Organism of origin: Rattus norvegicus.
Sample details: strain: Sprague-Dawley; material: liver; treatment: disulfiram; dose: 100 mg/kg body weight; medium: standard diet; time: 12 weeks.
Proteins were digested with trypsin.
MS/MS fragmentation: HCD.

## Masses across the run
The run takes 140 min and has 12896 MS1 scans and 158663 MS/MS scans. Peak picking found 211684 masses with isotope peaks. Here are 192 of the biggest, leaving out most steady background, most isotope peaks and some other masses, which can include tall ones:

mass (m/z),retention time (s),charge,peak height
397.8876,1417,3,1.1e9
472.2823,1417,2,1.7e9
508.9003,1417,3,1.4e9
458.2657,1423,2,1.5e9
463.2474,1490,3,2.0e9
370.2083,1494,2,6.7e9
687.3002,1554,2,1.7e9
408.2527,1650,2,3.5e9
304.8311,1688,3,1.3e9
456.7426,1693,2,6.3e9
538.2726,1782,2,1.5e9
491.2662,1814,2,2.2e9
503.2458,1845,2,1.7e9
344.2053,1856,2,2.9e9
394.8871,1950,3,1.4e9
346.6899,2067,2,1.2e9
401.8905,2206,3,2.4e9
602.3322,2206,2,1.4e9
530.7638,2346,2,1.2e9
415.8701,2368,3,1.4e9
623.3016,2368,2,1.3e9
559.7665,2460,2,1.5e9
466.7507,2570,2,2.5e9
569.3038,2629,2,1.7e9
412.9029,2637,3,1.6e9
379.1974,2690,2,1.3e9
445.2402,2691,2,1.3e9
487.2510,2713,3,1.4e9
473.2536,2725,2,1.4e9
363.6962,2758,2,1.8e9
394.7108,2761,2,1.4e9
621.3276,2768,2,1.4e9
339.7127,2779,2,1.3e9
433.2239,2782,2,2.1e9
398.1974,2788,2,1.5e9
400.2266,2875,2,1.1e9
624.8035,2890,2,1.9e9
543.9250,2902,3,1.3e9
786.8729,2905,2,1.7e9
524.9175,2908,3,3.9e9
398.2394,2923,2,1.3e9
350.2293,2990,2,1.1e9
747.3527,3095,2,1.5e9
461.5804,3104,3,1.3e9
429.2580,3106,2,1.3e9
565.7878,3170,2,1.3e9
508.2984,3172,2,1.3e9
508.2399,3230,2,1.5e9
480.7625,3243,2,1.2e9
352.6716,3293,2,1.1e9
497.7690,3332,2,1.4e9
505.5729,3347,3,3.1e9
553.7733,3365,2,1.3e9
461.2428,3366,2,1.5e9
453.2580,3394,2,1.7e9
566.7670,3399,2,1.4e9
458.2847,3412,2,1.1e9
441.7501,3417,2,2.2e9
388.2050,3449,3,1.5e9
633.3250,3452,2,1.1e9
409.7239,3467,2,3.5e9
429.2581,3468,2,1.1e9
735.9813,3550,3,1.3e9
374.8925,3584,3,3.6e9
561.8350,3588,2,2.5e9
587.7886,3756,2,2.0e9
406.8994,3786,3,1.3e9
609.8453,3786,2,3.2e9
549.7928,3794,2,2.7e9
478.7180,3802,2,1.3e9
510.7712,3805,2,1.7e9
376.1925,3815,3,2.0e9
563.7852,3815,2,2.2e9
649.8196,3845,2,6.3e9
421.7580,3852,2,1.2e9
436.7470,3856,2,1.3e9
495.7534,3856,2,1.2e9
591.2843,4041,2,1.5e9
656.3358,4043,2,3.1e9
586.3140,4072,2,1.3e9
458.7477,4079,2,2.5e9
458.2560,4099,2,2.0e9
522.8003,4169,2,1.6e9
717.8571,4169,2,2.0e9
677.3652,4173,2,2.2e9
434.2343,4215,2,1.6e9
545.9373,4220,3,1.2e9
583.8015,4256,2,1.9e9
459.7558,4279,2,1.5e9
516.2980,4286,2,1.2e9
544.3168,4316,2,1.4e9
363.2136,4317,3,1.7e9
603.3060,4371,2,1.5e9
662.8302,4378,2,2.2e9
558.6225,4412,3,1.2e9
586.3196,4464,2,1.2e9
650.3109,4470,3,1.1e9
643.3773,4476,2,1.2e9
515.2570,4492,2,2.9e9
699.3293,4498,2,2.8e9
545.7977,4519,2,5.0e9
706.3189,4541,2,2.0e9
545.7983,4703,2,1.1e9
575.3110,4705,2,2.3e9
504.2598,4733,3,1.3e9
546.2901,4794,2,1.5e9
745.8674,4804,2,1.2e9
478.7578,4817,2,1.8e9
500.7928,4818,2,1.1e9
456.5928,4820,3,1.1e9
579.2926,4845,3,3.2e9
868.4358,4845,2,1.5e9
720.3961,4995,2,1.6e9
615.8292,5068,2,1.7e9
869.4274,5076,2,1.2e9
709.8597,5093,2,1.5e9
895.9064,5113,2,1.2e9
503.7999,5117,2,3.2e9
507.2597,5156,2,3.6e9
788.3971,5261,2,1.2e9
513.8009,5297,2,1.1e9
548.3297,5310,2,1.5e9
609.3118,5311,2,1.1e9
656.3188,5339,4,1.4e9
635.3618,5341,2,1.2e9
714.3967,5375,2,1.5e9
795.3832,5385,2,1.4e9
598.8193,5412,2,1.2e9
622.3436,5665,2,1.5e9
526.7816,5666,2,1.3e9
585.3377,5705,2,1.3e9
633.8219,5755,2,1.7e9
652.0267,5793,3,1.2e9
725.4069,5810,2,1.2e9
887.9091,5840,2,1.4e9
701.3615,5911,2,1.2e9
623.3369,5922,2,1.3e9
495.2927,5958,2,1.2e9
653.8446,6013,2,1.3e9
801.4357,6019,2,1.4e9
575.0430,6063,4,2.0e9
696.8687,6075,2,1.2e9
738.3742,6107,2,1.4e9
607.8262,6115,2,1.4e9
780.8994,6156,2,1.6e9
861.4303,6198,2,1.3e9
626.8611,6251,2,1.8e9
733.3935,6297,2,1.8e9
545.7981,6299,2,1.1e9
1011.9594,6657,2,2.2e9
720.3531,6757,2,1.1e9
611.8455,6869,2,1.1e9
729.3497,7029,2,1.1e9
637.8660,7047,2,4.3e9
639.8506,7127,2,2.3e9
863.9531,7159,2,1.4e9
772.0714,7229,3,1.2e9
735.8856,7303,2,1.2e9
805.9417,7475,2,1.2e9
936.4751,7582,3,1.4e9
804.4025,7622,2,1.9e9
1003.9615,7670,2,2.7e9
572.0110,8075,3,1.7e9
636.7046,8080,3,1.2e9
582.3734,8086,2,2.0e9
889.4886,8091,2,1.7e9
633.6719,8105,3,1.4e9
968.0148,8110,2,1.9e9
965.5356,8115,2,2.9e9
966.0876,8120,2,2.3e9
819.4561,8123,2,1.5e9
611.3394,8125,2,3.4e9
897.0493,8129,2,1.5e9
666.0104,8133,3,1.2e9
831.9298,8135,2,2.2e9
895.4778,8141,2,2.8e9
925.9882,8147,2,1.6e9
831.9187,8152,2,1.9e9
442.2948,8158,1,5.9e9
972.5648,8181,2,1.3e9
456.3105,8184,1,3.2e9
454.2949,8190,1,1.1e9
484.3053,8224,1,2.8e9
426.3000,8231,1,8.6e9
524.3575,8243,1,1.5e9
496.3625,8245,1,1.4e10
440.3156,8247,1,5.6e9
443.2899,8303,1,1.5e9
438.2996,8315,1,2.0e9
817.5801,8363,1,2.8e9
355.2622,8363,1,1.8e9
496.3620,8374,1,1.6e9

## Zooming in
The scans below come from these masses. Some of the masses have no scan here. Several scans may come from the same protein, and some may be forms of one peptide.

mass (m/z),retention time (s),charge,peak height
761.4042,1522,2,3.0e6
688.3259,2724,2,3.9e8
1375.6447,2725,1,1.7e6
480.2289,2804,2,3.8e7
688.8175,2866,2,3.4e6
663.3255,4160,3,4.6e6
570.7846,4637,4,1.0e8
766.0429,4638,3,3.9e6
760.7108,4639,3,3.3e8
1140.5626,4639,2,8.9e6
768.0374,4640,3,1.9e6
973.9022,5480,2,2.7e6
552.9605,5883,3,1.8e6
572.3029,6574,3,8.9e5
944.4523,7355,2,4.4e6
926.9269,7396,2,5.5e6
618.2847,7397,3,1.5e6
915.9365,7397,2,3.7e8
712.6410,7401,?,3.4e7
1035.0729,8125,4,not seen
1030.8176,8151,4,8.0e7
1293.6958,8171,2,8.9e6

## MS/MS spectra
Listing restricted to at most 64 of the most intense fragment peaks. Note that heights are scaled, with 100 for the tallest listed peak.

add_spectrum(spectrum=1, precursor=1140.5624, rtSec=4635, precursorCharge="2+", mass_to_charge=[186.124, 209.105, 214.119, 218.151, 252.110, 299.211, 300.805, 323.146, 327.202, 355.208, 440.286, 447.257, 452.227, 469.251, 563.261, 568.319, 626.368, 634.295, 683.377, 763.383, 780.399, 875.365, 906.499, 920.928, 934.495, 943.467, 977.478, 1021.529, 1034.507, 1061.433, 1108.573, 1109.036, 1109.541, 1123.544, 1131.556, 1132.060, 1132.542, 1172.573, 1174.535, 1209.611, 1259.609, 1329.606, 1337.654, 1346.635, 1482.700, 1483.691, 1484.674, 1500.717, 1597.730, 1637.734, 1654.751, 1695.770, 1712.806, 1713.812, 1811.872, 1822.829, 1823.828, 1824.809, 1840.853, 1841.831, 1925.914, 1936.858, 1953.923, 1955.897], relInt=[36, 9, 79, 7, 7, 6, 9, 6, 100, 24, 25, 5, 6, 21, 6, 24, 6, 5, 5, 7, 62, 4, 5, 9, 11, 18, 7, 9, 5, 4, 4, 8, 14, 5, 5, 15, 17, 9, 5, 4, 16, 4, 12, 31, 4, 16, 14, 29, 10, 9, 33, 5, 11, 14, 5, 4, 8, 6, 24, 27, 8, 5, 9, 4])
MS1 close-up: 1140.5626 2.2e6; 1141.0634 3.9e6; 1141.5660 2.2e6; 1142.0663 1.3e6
Annotation:
218.15 y2 +AK
355.21 y3 +H
469.25 y4 +N
568.32 y5 +V
780.40 y7 +PD
943.47 y8 +Y
1172.57 y10 +TQ
1259.61 y11 +S
1346.64 y12 +S
1483.69 y13 +H
1597.73 y14 +N
1654.75 y15 +G
1840.85 y16 +W
920.93 y16^2+
1953.92 y17 +I
977.48 y17^2+
214.12 b2 +NV
327.20 b3 +I
440.29 b4 +I
626.37 b5 +W
683.38 b6 +G
934.50 b8 +NH
1021.53 b9 +S
1108.57 b10 +S
1209.61 b11 +T
1337.65 b12 +Q
1500.72 b13 +Y
1712.81 b15 +PD
1811.87 b16 +V
1925.91 b17 +N
452.23 y4-NH3
763.38 y7-NH3
1329.61 y12-NH3
1637.73 y15-NH3
1822.83 y16-H2O
1823.83 y16-NH3
1482.70 b13-H2O
1695.77 b15-NH3
186.12 a2
299.21 a3
906.50 a8
1131.56 parent-H2O^2+
1132.06 parent-NH3^2+
209.11 int HA
252.11 int NH
323.15 int NHA
563.26 int PDVNH
634.30 int PDVNHA
1713.81 b15 M+1
Leading candidate: NVIIWGNHSSTQYPDVNHAK
Confidence in the match: 0.99
Next best: none found
Protein: Malate dehydrogenase, cytoplasmic (Mdh1, O88989)

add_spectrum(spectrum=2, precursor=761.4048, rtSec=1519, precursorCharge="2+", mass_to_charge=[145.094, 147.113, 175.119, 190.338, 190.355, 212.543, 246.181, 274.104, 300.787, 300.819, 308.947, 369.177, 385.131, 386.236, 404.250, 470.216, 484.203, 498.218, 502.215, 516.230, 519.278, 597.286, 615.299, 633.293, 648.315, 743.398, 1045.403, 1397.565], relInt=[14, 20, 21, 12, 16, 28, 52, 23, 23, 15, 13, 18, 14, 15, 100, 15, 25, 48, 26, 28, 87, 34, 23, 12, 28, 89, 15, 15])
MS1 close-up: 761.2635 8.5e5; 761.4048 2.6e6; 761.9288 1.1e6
Annotation: no ion series assigned
Leading candidate: none found

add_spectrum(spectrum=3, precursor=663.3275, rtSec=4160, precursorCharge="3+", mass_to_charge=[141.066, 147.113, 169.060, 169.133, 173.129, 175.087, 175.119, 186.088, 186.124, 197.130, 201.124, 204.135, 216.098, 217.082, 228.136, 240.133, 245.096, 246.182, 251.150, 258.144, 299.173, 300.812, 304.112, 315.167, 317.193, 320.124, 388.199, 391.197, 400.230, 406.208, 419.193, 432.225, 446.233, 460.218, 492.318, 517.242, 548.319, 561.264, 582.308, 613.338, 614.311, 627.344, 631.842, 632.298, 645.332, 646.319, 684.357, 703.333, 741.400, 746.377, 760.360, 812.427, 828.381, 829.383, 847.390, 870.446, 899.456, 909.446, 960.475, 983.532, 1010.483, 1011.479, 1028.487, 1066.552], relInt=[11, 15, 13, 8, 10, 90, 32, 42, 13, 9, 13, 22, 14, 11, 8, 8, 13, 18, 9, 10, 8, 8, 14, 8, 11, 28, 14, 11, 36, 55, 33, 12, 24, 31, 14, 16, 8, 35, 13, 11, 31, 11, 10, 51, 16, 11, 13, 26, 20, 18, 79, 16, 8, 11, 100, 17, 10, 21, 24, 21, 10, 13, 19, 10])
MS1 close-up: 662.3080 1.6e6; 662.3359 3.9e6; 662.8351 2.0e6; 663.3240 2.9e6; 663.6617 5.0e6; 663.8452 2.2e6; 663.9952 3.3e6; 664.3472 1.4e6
Annotation:
175.12 y1 +R
317.19 y3 +AA
446.23 y4 +E
561.26 y5 +D
632.30 y6 +A
703.33 y7 +A
760.36 y8 +G
847.39 y9 +S
960.48 y10 +L
186.09 b2 +AN
299.17 b3 +L
613.34 b5 +EK(+57.02)
684.36 b6 +A
812.43 b7 +Q
899.46 b8 +S
1028.49 b9 +E
829.38 y9-H2O
169.06 b2-NH3
1010.48 b9-H2O
1011.48 b9-NH3
173.13 int LS-CO
201.12 int LS
216.10 int QS
217.08 int SE
228.14 int NL
240.13 int LSG-H2O
258.14 int LSG
315.17 int EK(+57.02)
Leading candidate: ANLEK(+57.02)AQSELSGAADEAAR
Confidence in the match: 0.65
Next best: ANLE(+57.02)KAQSELSGAADEAAR, probability 0.05
Protein: ATP synthase F(1) complex subunit delta, mitochondrial (Atp5f1d, P35434), if the peptide is right

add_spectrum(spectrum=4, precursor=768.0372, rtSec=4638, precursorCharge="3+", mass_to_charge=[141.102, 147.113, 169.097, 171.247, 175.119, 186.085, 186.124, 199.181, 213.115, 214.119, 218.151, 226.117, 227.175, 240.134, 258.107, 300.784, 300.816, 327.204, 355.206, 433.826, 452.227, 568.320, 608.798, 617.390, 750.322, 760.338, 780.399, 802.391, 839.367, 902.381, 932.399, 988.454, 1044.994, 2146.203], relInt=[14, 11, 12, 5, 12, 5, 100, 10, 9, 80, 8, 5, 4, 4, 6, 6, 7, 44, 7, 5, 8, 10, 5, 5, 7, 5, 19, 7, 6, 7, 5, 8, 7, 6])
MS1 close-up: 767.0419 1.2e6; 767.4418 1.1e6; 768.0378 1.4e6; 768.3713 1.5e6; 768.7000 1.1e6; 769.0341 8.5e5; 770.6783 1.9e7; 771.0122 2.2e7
Annotation:
147.11 y1 +K
218.15 y2 +A
355.21 y3 +H
568.32 y5 +VN
802.39 y7 +PD(+21.98)
988.45 y17^2+
1044.99 y18^2+ +I
214.12 b2 +NV
327.20 b3 +I
452.23 y4-NH3
780.40 b7-NH3
186.12 a2
199.18 int II-CO
227.18 int II
Leading candidate: NVIIWGNHSSTQYPDVNHAK with a sodium ion in place of a proton (+21.982 Da); the site is not settled
Confidence in the match: 0.40
Next best: none found
Protein: Malate dehydrogenase, cytoplasmic (Mdh1, O88989), if the peptide is right

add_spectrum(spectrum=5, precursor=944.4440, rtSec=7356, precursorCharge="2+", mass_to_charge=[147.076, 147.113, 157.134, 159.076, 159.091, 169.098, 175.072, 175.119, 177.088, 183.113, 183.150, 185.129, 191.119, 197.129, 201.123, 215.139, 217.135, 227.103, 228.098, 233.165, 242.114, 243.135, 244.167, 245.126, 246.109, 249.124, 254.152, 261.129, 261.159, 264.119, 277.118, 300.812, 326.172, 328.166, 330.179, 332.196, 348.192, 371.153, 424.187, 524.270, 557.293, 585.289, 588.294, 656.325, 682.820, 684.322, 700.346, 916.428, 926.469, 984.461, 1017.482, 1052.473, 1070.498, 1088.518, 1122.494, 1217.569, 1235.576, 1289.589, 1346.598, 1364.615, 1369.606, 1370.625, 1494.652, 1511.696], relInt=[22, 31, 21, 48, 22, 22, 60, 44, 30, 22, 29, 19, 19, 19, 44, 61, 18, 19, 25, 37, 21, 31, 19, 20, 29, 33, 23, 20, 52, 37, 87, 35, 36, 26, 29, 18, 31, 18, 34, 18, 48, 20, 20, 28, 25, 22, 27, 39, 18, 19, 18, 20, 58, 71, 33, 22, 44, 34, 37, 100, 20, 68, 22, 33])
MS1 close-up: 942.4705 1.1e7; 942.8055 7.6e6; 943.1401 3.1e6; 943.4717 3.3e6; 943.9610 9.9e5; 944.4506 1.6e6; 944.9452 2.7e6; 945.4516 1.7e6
Annotation:
177.09 y2 +SA
264.12 y3 +S
524.27 y5 +FL
243.14 b2 +EL
916.43 b7
1017.48 b8 +T
1088.52 b9 +A
1235.58 b10 +F
1364.62 b11 +E
682.82 b11^2+
1511.70 b12 +F
159.08 y2-H2O
246.11 y3-H2O
326.17 b3-H2O
1070.50 b9-H2O
1217.57 b10-H2O
1346.60 b11-H2O
1494.65 b12-NH3
215.14 a2
348.19 int FLS
424.19 int FEF
Leading candidate: ELTEEK(+57.02)ETAFEFLSSA
Confidence in the match: 0.55
Next best: ELTEEKE(+57.02)TAFEFLSSA, probability 0.05; ELTEE(+57.02)KETAFEFLSSA, probability 0.05; ELTE(+57.02)EKETAFEFLSSA, probability 0.05
Protein: Malate dehydrogenase, cytoplasmic (Mdh1, O88989), if the peptide is right

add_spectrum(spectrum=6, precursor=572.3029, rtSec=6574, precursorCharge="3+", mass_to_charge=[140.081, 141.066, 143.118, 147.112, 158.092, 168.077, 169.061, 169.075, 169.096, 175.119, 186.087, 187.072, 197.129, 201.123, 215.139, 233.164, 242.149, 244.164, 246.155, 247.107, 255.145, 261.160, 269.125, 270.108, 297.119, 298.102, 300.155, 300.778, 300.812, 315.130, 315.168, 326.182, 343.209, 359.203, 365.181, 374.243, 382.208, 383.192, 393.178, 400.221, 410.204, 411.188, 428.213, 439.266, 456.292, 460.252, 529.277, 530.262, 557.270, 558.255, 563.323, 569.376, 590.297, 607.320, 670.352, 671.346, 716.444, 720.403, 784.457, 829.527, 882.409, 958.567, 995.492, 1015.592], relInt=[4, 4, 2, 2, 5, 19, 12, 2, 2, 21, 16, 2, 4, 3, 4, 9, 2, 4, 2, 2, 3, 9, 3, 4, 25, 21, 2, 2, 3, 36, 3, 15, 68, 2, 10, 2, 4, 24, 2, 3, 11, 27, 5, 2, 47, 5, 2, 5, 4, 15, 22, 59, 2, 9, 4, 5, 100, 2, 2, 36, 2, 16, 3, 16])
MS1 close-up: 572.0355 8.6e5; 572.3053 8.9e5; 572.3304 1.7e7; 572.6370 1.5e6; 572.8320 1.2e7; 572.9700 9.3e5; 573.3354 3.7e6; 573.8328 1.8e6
Annotation:
175.12 y1 +R
359.20 y3 +SP
460.25 y4 +T
607.32 y5 +F
720.40 y6 +I
201.12 b2 +LS
882.41 b9
995.49 b10 +L
158.09 y1-NH3
255.15 y2-NH3
590.30 y5-NH3
Leading candidate: LSHPEGFGGLIFTSPR
Confidence in the match: 0.90
Next best: none found
Protein: Uroporphyrinogen III synthase (Uros, Q5XIF2)
Likely also present: QGEIFLLPAR/2 at m/z 572.33, with b2 186.09, y2 246.16, b3 315.13, y3 343.21, b4 428.21, y4 456.29, y5 569.38, y6 716.44, y7 829.53, y8 958.57, y9 1015.59

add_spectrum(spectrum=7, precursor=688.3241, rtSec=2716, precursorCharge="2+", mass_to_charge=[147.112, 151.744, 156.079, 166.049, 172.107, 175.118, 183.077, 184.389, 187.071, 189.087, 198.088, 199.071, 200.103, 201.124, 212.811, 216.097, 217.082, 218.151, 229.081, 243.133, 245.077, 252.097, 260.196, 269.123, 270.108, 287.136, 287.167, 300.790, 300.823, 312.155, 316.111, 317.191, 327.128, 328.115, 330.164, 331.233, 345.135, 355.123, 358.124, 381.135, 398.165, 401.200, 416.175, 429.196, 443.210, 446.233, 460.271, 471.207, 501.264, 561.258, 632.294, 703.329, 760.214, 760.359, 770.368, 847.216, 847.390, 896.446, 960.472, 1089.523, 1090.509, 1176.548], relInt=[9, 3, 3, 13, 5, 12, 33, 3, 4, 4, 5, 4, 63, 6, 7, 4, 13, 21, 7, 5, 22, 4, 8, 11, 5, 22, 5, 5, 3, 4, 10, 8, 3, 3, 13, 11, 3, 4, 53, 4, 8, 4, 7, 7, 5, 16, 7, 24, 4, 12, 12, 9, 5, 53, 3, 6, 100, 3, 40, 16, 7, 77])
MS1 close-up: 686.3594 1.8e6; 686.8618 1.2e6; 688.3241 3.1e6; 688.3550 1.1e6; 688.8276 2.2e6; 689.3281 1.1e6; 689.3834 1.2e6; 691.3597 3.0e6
Annotation:
175.12 y1 +R
317.19 y3 +AA
446.23 y4 +E
561.26 y5 +D
632.29 y6 +A
703.33 y7 +A
760.36 y8 +G
847.39 y9 +S
960.47 y10 +L
1089.52 y11 +E
1176.55 y12 +S
200.10 b2 +AQ
287.14 b3 +S
416.18 b4 +E
183.08 b2-NH3
269.12 b3-H2O
270.11 b3-NH3
398.17 b4-H2O
172.11 a2
187.07 int AD
189.09 int SE-CO
198.09 int QS-H2O
199.07 int SE-H2O
201.12 int LS
216.10 int QS
217.08 int SE
243.13 int EL
245.08 int DE
312.16 int SEL-H2O
316.11 int ADE
330.16 int SEL
Leading candidate: AQSELSGAADEAAR
Confidence in the match: 0.99
Next best: none found
Protein: ATP synthase F(1) complex subunit delta, mitochondrial (Atp5f1d, P35434)

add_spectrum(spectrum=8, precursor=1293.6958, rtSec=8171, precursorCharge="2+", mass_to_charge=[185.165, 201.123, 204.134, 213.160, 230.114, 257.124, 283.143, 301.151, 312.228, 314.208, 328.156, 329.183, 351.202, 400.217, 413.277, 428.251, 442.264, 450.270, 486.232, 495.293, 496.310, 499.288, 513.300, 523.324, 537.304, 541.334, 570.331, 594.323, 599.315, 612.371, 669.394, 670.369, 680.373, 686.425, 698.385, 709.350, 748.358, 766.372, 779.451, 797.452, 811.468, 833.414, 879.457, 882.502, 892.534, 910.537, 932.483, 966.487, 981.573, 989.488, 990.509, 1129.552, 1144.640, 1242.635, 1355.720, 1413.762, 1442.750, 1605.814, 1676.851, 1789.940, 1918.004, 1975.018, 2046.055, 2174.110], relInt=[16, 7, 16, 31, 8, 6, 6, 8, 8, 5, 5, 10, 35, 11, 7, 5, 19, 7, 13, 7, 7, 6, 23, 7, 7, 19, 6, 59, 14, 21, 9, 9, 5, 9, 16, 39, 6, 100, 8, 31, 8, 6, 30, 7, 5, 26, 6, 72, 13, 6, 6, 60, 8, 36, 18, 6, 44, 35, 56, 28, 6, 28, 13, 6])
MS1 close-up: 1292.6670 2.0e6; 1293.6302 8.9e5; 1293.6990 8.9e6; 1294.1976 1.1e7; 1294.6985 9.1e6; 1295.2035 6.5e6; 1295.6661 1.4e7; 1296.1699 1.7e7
Annotation:
204.13 y2 +GK
351.20 y3 +F
450.27 y4 +V
537.30 y5 +S
594.32 y6 +G
709.35 y7 +N(+0.98)
766.37 y8 +G
879.46 y9 +I
966.49 y10 +S
1129.55 y11 +Y
1242.64 y12 +L
1355.72 y13 +L
1442.75 y14 +S
1605.81 y15 +Y
1676.85 y16 +A
1789.94 y17 +I
1918.00 y18 +Q
1975.02 y19 +G
2046.06 y20 +A
2174.11 y22 +GA
213.16 b2 +VL
312.23 b3 +V
413.28 b4 +T
541.33 b6 +GA
612.37 b7 +A
669.39 b8 +G
797.45 b9 +Q
910.54 b10 +I
981.57 b11 +A
1144.64 b12 +Y
748.36 y8-H2O
523.32 b6-H2O
185.17 a2
201.12 int VT
230.11 int TGA
257.12 int AGQ
301.15 int TGAA
314.21 int LVT
329.18 int VTGA
Leading candidate: VLVTGAAGQIAYSLLYSIGN(+0.98)GSVFGK
Confidence in the match: 0.99
Next best: none found
Protein: Malate dehydrogenase, cytoplasmic (Mdh1, O88989)

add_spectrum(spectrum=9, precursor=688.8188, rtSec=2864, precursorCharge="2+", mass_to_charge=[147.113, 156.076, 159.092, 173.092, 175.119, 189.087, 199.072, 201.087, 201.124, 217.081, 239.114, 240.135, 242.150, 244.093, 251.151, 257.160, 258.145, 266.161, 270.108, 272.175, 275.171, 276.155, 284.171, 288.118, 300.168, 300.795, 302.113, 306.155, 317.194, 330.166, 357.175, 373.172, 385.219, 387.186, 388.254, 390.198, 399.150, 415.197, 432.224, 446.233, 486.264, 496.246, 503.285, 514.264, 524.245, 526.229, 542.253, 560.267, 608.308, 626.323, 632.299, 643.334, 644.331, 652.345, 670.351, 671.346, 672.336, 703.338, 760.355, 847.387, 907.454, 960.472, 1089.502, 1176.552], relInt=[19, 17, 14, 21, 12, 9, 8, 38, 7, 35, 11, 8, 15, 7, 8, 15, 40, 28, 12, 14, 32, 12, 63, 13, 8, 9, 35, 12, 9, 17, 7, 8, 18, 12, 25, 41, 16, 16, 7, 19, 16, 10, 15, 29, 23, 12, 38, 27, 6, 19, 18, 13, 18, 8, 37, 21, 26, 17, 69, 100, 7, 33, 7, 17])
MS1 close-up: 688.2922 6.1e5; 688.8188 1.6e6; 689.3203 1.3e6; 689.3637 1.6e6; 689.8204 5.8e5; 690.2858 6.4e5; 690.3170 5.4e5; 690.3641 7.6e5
Compared with scan 7, this peptide measures about 0.99 Da heavier. Recurring here: that scan's y4, y6, y7, y8, y9, y10, y11 and y12. Moved by the same mass: scan 7's b2 to 201.09, b3 to 288.12.
Annotation:
175.12 y1 +R
317.19 y3 +AA
446.23 y4 +E
632.30 y6 +AD
703.34 y7 +A
760.36 y8 +G
847.39 y9 +S
960.47 y10 +L
1089.50 y11 +E
1176.55 y12 +S
201.09 b2 +AQ(+0.98)
288.12 b3 +S
300.17 y3-NH3
415.20 y9-H2O^2+
270.11 b3-H2O
399.15 b4-H2O
173.09 a2
240.14 int LSG-H2O
258.15 int LSG
330.17 int SEL
387.19 int ELSG
Leading candidate: AQ(+0.98)SELSGAADEAAR
Confidence in the match: 0.98
Next best: none found
Protein: ATP synthase F(1) complex subunit delta, mitochondrial (Atp5f1d, P35434)

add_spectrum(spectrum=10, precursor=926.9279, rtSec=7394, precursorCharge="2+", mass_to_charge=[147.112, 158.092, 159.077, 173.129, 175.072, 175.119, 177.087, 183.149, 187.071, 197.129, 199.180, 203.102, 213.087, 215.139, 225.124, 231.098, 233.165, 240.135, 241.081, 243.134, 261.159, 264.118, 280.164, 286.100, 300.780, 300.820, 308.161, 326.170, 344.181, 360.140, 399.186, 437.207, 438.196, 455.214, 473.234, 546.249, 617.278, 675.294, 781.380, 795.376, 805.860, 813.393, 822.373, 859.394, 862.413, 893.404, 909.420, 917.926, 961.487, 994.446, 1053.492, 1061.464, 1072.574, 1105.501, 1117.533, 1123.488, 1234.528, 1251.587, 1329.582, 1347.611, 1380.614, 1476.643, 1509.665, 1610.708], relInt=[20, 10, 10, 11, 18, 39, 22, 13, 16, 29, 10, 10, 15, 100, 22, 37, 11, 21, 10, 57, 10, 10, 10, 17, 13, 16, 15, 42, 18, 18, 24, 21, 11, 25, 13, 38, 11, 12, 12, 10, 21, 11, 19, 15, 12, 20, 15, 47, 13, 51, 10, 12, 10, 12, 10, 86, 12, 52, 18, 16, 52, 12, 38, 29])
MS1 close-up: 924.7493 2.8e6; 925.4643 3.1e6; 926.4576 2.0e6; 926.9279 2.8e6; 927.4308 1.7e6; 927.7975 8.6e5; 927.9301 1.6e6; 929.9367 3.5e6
Annotation:
177.09 y2 +SA
264.12 y3 +S
675.29 y6 +E(+21.98)FL
822.37 y7 +F
893.40 y8 +A
994.45 y9 +T
1123.49 y10 +E
1251.59 y11 +K
1380.61 y12 +E
1509.67 y13 +E
1610.71 y14 +T
805.86 y14^2+
862.41 y15^2+ +L
243.13 b2 +EL
344.18 b3 +T
859.39 b7
1329.58 b11
1476.64 b12 +F
795.38 b13^2+ +L
159.08 y2-H2O
225.12 b2-H2O
326.17 b3-H2O
455.21 b4-H2O
215.14 a2
917.93 parent-H2O^2+
175.07 int SS
203.10 int TE-CO
213.09 int TE-H2O
231.10 int TE
233.17 int FL-CO
261.16 int FL
360.14 int TEE
Leading candidate: ELTEEKETAFEFLSSA + a sodium ion in place of a proton (+21.982 Da) (site open)
Confidence in the match: 0.90
Next best: none found
Protein: Malate dehydrogenase, cytoplasmic (Mdh1, O88989)

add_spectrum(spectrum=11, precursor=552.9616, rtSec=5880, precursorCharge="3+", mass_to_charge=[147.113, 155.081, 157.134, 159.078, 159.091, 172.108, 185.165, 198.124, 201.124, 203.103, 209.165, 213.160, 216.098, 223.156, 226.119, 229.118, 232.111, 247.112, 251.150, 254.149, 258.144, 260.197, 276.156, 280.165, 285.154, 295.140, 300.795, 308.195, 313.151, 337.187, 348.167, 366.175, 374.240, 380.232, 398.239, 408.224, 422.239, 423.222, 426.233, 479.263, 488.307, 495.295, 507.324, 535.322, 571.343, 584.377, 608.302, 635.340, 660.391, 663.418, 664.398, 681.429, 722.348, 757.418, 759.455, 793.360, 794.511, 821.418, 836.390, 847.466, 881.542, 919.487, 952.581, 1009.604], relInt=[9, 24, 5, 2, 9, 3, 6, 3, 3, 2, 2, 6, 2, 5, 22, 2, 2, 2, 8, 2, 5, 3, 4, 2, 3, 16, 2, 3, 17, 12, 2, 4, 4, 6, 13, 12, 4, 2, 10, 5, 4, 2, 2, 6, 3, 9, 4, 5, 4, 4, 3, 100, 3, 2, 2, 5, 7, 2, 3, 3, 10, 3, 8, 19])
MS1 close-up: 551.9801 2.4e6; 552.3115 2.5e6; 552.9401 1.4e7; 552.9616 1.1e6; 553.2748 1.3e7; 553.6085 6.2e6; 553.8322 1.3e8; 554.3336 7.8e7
Annotation: no ion series assigned
Leading candidate: unknown
Part of the spectrum fits: HLDLENNWM(+15.99)LVEK/3 at m/z 552.94, with y1 147.11, b2 251.15, y2 276.16, b3 366.18, b4 479.26, y4 488.31, b5 608.30, y5 635.34, b6 722.35, y6 821.42, b7 836.39

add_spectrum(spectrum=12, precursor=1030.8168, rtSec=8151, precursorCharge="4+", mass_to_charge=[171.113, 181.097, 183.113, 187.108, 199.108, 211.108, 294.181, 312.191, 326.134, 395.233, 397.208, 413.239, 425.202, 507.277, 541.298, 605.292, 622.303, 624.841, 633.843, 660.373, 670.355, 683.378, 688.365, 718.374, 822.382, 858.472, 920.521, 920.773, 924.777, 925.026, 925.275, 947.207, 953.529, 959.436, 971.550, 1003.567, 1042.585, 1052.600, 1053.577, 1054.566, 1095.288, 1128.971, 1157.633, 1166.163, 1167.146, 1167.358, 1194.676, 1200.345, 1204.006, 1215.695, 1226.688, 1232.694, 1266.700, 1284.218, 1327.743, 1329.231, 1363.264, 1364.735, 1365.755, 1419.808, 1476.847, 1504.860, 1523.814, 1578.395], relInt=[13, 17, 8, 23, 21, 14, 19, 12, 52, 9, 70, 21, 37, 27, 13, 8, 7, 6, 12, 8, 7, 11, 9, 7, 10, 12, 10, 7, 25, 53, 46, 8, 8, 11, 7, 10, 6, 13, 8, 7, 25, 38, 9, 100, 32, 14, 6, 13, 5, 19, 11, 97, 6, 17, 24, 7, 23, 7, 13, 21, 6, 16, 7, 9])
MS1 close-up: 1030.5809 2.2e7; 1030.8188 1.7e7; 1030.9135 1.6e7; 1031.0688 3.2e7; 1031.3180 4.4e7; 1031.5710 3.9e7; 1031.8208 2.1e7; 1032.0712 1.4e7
Annotation:
507.28 y5
622.30 y6 +D
822.38 y8 +AE
959.44 y9 +H
1523.81 y15
1166.16 y22^2+
1215.70 y23^2+ +V
1284.22 y24^2+ +H
1327.74 y25^2+ +S
1363.26 y26^2+ +A
1419.81 y27^2+ +L
1504.86 y29^2+ +GI
1003.57 y29^3+
1578.40 y30^2+ +F
1052.60 y30^3+
1095.29 y32^3+ +GA
1128.97 y33^3+ +T
1200.35 y35^3+ +TL
1232.69 y36^3+ +P
211.11 b2 +(-17.03)-QV
326.13 b3 +D
425.20 b4 +V
1157.63 y22-NH3^2+
605.29 b6-H2O
718.37 b7-H2O
183.11 a2
397.21 a4
171.11 int GI
181.10 int PT-H2O
199.11 int PT
294.18 int PTL-H2O
312.19 int PTL
413.24 int PTLT
541.30 int PTLTGA
Leading candidate: (-17.03)-QVDVPTLTGAFGILASHVPTLQVLRPGLVVVHAEDGTTTK
Confidence in the match: 0.90
Next best: none found
Protein: a variant or close relative of ATP synthase F(1) complex subunit delta, mitochondrial (Atp5f1d, P35434)

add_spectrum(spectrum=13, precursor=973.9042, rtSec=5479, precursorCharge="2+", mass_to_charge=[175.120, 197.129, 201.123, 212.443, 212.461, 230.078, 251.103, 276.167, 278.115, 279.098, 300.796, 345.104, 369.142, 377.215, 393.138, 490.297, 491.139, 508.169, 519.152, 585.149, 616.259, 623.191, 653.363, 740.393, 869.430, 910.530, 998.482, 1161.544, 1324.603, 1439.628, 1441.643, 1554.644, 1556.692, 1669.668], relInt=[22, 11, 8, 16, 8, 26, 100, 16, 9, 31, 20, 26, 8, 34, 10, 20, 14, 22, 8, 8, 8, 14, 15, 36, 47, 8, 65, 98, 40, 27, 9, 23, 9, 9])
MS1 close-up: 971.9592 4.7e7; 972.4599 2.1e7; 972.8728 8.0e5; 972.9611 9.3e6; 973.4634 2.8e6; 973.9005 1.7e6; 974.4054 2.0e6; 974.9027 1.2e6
Annotation:
175.12 y1 +R
276.17 y2 +T
377.22 y3 +T
490.30 y4 +L
653.36 y5 +Y
740.39 y6 +S
869.43 y7 +E
998.48 y8 +E
1161.54 y9 +Y
1324.60 y10 +Y
1439.63 y11 +D
1554.64 y12 +D
279.10 b2 +DY
393.14 b3 +N
508.17 b4 +D
623.19 b5 +D
491.14 b4-NH3
251.10 a2
230.08 int ND
278.12 int YN
345.10 int NDD
Leading candidate: DYNDDYYEESYLTTR
Confidence in the match: 0.99
Next best: none found
Protein: Emerin (Emd, Q63190)

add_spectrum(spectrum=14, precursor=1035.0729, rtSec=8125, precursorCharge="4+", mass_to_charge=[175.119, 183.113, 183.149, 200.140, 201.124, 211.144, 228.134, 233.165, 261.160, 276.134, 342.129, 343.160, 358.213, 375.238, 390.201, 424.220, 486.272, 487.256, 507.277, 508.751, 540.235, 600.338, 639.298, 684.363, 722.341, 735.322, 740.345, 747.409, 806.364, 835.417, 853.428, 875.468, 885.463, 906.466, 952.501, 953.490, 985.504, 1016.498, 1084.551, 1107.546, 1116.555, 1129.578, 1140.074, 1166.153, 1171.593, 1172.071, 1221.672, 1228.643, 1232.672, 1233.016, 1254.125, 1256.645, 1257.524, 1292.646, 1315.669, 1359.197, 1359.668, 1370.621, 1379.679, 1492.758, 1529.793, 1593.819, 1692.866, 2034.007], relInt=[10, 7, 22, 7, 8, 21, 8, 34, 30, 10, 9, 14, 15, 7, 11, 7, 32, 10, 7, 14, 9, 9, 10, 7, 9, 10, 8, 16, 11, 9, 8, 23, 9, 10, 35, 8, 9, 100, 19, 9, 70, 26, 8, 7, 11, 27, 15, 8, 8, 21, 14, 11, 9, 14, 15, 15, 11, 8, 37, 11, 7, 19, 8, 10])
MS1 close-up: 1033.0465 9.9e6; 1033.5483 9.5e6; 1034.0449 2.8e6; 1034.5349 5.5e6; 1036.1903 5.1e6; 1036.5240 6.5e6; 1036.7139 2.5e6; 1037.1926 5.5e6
Against scan 12, the neutral mass is about 17.02 Da heavier. Recurring here: scan 12's y5, y22^2+ and y36^3+. Moved by the same mass: scan 12's b2 to 228.13, b3 to 343.16.
Annotation:
507.28 y5
1256.65 y12
1166.15 y22^2+
1232.67 y36^3+
228.13 b2 +QV
343.16 b3 +D
1129.58 b11
424.22 b4-H2O
200.14 a2
1233.02 y36^3+ M+1
Leading candidate: QVDVPTLTGAFGILASHVPTLQVLRPGLVVVHAEDGTTTK
Confidence in the match: 0.60
Next best: none found
Protein: a variant or close relative of ATP synthase F(1) complex subunit delta, mitochondrial (Atp5f1d, P35434), if the peptide is right

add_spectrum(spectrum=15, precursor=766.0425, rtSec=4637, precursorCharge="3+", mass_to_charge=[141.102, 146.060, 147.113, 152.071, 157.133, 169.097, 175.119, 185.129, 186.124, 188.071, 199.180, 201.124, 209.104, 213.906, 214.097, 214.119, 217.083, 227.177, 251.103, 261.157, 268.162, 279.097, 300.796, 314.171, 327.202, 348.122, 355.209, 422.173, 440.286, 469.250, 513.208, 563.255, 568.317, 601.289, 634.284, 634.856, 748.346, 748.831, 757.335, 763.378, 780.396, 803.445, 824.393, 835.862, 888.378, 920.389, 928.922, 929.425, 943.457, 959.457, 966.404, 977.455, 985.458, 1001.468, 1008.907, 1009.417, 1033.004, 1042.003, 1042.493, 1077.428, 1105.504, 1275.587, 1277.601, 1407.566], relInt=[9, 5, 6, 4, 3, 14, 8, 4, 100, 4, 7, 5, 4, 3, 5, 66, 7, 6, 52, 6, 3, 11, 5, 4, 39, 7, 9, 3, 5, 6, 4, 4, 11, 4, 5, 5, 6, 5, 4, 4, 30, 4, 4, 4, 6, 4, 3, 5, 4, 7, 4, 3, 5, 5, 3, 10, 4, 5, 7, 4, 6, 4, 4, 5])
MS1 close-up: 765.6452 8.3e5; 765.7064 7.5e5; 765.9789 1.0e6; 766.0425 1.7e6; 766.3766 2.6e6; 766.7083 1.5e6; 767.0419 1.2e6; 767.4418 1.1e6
Annotation: no ion series assigned
Leading candidate: no reliable match

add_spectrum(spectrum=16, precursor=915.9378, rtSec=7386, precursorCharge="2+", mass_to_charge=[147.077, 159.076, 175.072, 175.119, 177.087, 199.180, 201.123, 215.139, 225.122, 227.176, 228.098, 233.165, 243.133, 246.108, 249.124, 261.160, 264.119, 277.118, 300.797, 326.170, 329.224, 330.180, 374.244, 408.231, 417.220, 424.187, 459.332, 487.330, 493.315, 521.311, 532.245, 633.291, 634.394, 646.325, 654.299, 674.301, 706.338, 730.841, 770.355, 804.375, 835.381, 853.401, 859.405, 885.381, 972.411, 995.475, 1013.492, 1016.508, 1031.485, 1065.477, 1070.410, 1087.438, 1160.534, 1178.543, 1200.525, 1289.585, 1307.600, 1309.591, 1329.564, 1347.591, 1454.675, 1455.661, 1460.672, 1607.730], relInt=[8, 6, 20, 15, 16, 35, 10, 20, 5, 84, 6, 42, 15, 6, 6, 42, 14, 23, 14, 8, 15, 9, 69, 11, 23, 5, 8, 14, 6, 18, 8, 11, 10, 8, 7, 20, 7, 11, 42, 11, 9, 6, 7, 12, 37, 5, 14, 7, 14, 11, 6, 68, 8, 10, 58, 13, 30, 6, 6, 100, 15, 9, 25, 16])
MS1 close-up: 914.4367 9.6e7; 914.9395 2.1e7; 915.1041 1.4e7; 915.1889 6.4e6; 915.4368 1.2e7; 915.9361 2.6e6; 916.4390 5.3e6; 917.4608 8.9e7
Compared with scan 10, this peptide measures about 21.98 Da lighter. Shared peaks include scan 10's b2, b7, y2 and y3. Shifted by that mass: scan 10's b11 to 1307.60, b12 to 1454.68.
Annotation:
177.09 y2 +SA
264.12 y3 +S
243.13 b2 +EL
859.41 b7
1031.49 b9 +TA
1178.54 b10 +F
1307.60 b11 +E
654.30 b11^2+
1454.68 b12 +F
159.08 y2-H2O
246.11 y3-H2O
853.40 y8-H2O
225.12 b2-H2O
326.17 b3-H2O
1160.53 b10-H2O
1289.59 b11-H2O
215.14 a2
Leading candidate: ELTEEKETAFEFLSSA
Confidence in the match: 0.99
Next best: none found
Protein: Malate dehydrogenase, cytoplasmic (Mdh1, O88989)

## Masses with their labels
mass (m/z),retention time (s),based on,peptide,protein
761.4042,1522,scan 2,unknown,-
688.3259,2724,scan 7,AQSELSGAADEAAR,Atp5f1d
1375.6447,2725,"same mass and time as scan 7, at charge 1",AQSELSGAADEAAR,Atp5f1d
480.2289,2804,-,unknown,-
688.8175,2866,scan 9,AQ(+0.98)SELSGAADEAAR,Atp5f1d
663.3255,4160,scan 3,ANLEK(+57.02)AQSELSGAADEAAR (uncertain),"Atp5f1d, if the peptide is right"
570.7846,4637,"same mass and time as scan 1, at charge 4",NVIIWGNHSSTQYPDVNHAK,Mdh1
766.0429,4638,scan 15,unknown,-
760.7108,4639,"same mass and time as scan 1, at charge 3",NVIIWGNHSSTQYPDVNHAK,Mdh1
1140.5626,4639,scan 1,NVIIWGNHSSTQYPDVNHAK,Mdh1
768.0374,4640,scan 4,"NVIIWGNHSSTQYPDVNHAK plus a sodium ion in place of a proton (+21.982 Da), site not determined (only a guess)","Mdh1, if the peptide is right"
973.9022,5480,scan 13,DYNDDYYEESYLTTR,Emd
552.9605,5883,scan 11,unknown,-
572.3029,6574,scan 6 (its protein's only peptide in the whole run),LSHPEGFGGLIFTSPR,Uros (rests on one peptide)
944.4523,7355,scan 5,ELTEEK(+57.02)ETAFEFLSSA (uncertain),"Mdh1, if the peptide is right"
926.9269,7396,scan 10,ELTEEKETAFEFLSSA + a sodium ion in place of a proton (+21.982 Da) (site open),Mdh1
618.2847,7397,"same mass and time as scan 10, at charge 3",ELTEEKETAFEFLSSA with a sodium ion in place of a proton (+21.982 Da); the site is not settled,Mdh1
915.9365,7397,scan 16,ELTEEKETAFEFLSSA,Mdh1
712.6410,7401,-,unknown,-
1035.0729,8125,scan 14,QVDVPTLTGAFGILASHVPTLQVLRPGLVVVHAEDGTTTK (uncertain),"a variant or close relative of Atp5f1d, if the peptide is right"
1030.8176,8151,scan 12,(-17.03)-QVDVPTLTGAFGILASHVPTLQVLRPGLVVVHAEDGTTTK,a variant or close relative of Atp5f1d
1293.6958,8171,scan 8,VLVTGAAGQIAYSLLYSIGN(+0.98)GSVFGK,Mdh1

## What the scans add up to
- Scans 1, 8, 10 and 16: 3 peptides of Malate dehydrogenase, cytoplasmic (Mdh1, O88989). These scans cover residues 7-32, 180-199 and 319-334 of its 334 residues. Scans 4 and 5 may belong here too.
- Scans 7, 9 and 12: 2 peptides of ATP synthase F(1) complex subunit delta, mitochondrial (Atp5f1d, P35434) or of its close relatives. Scans 3 and 14 may belong here too.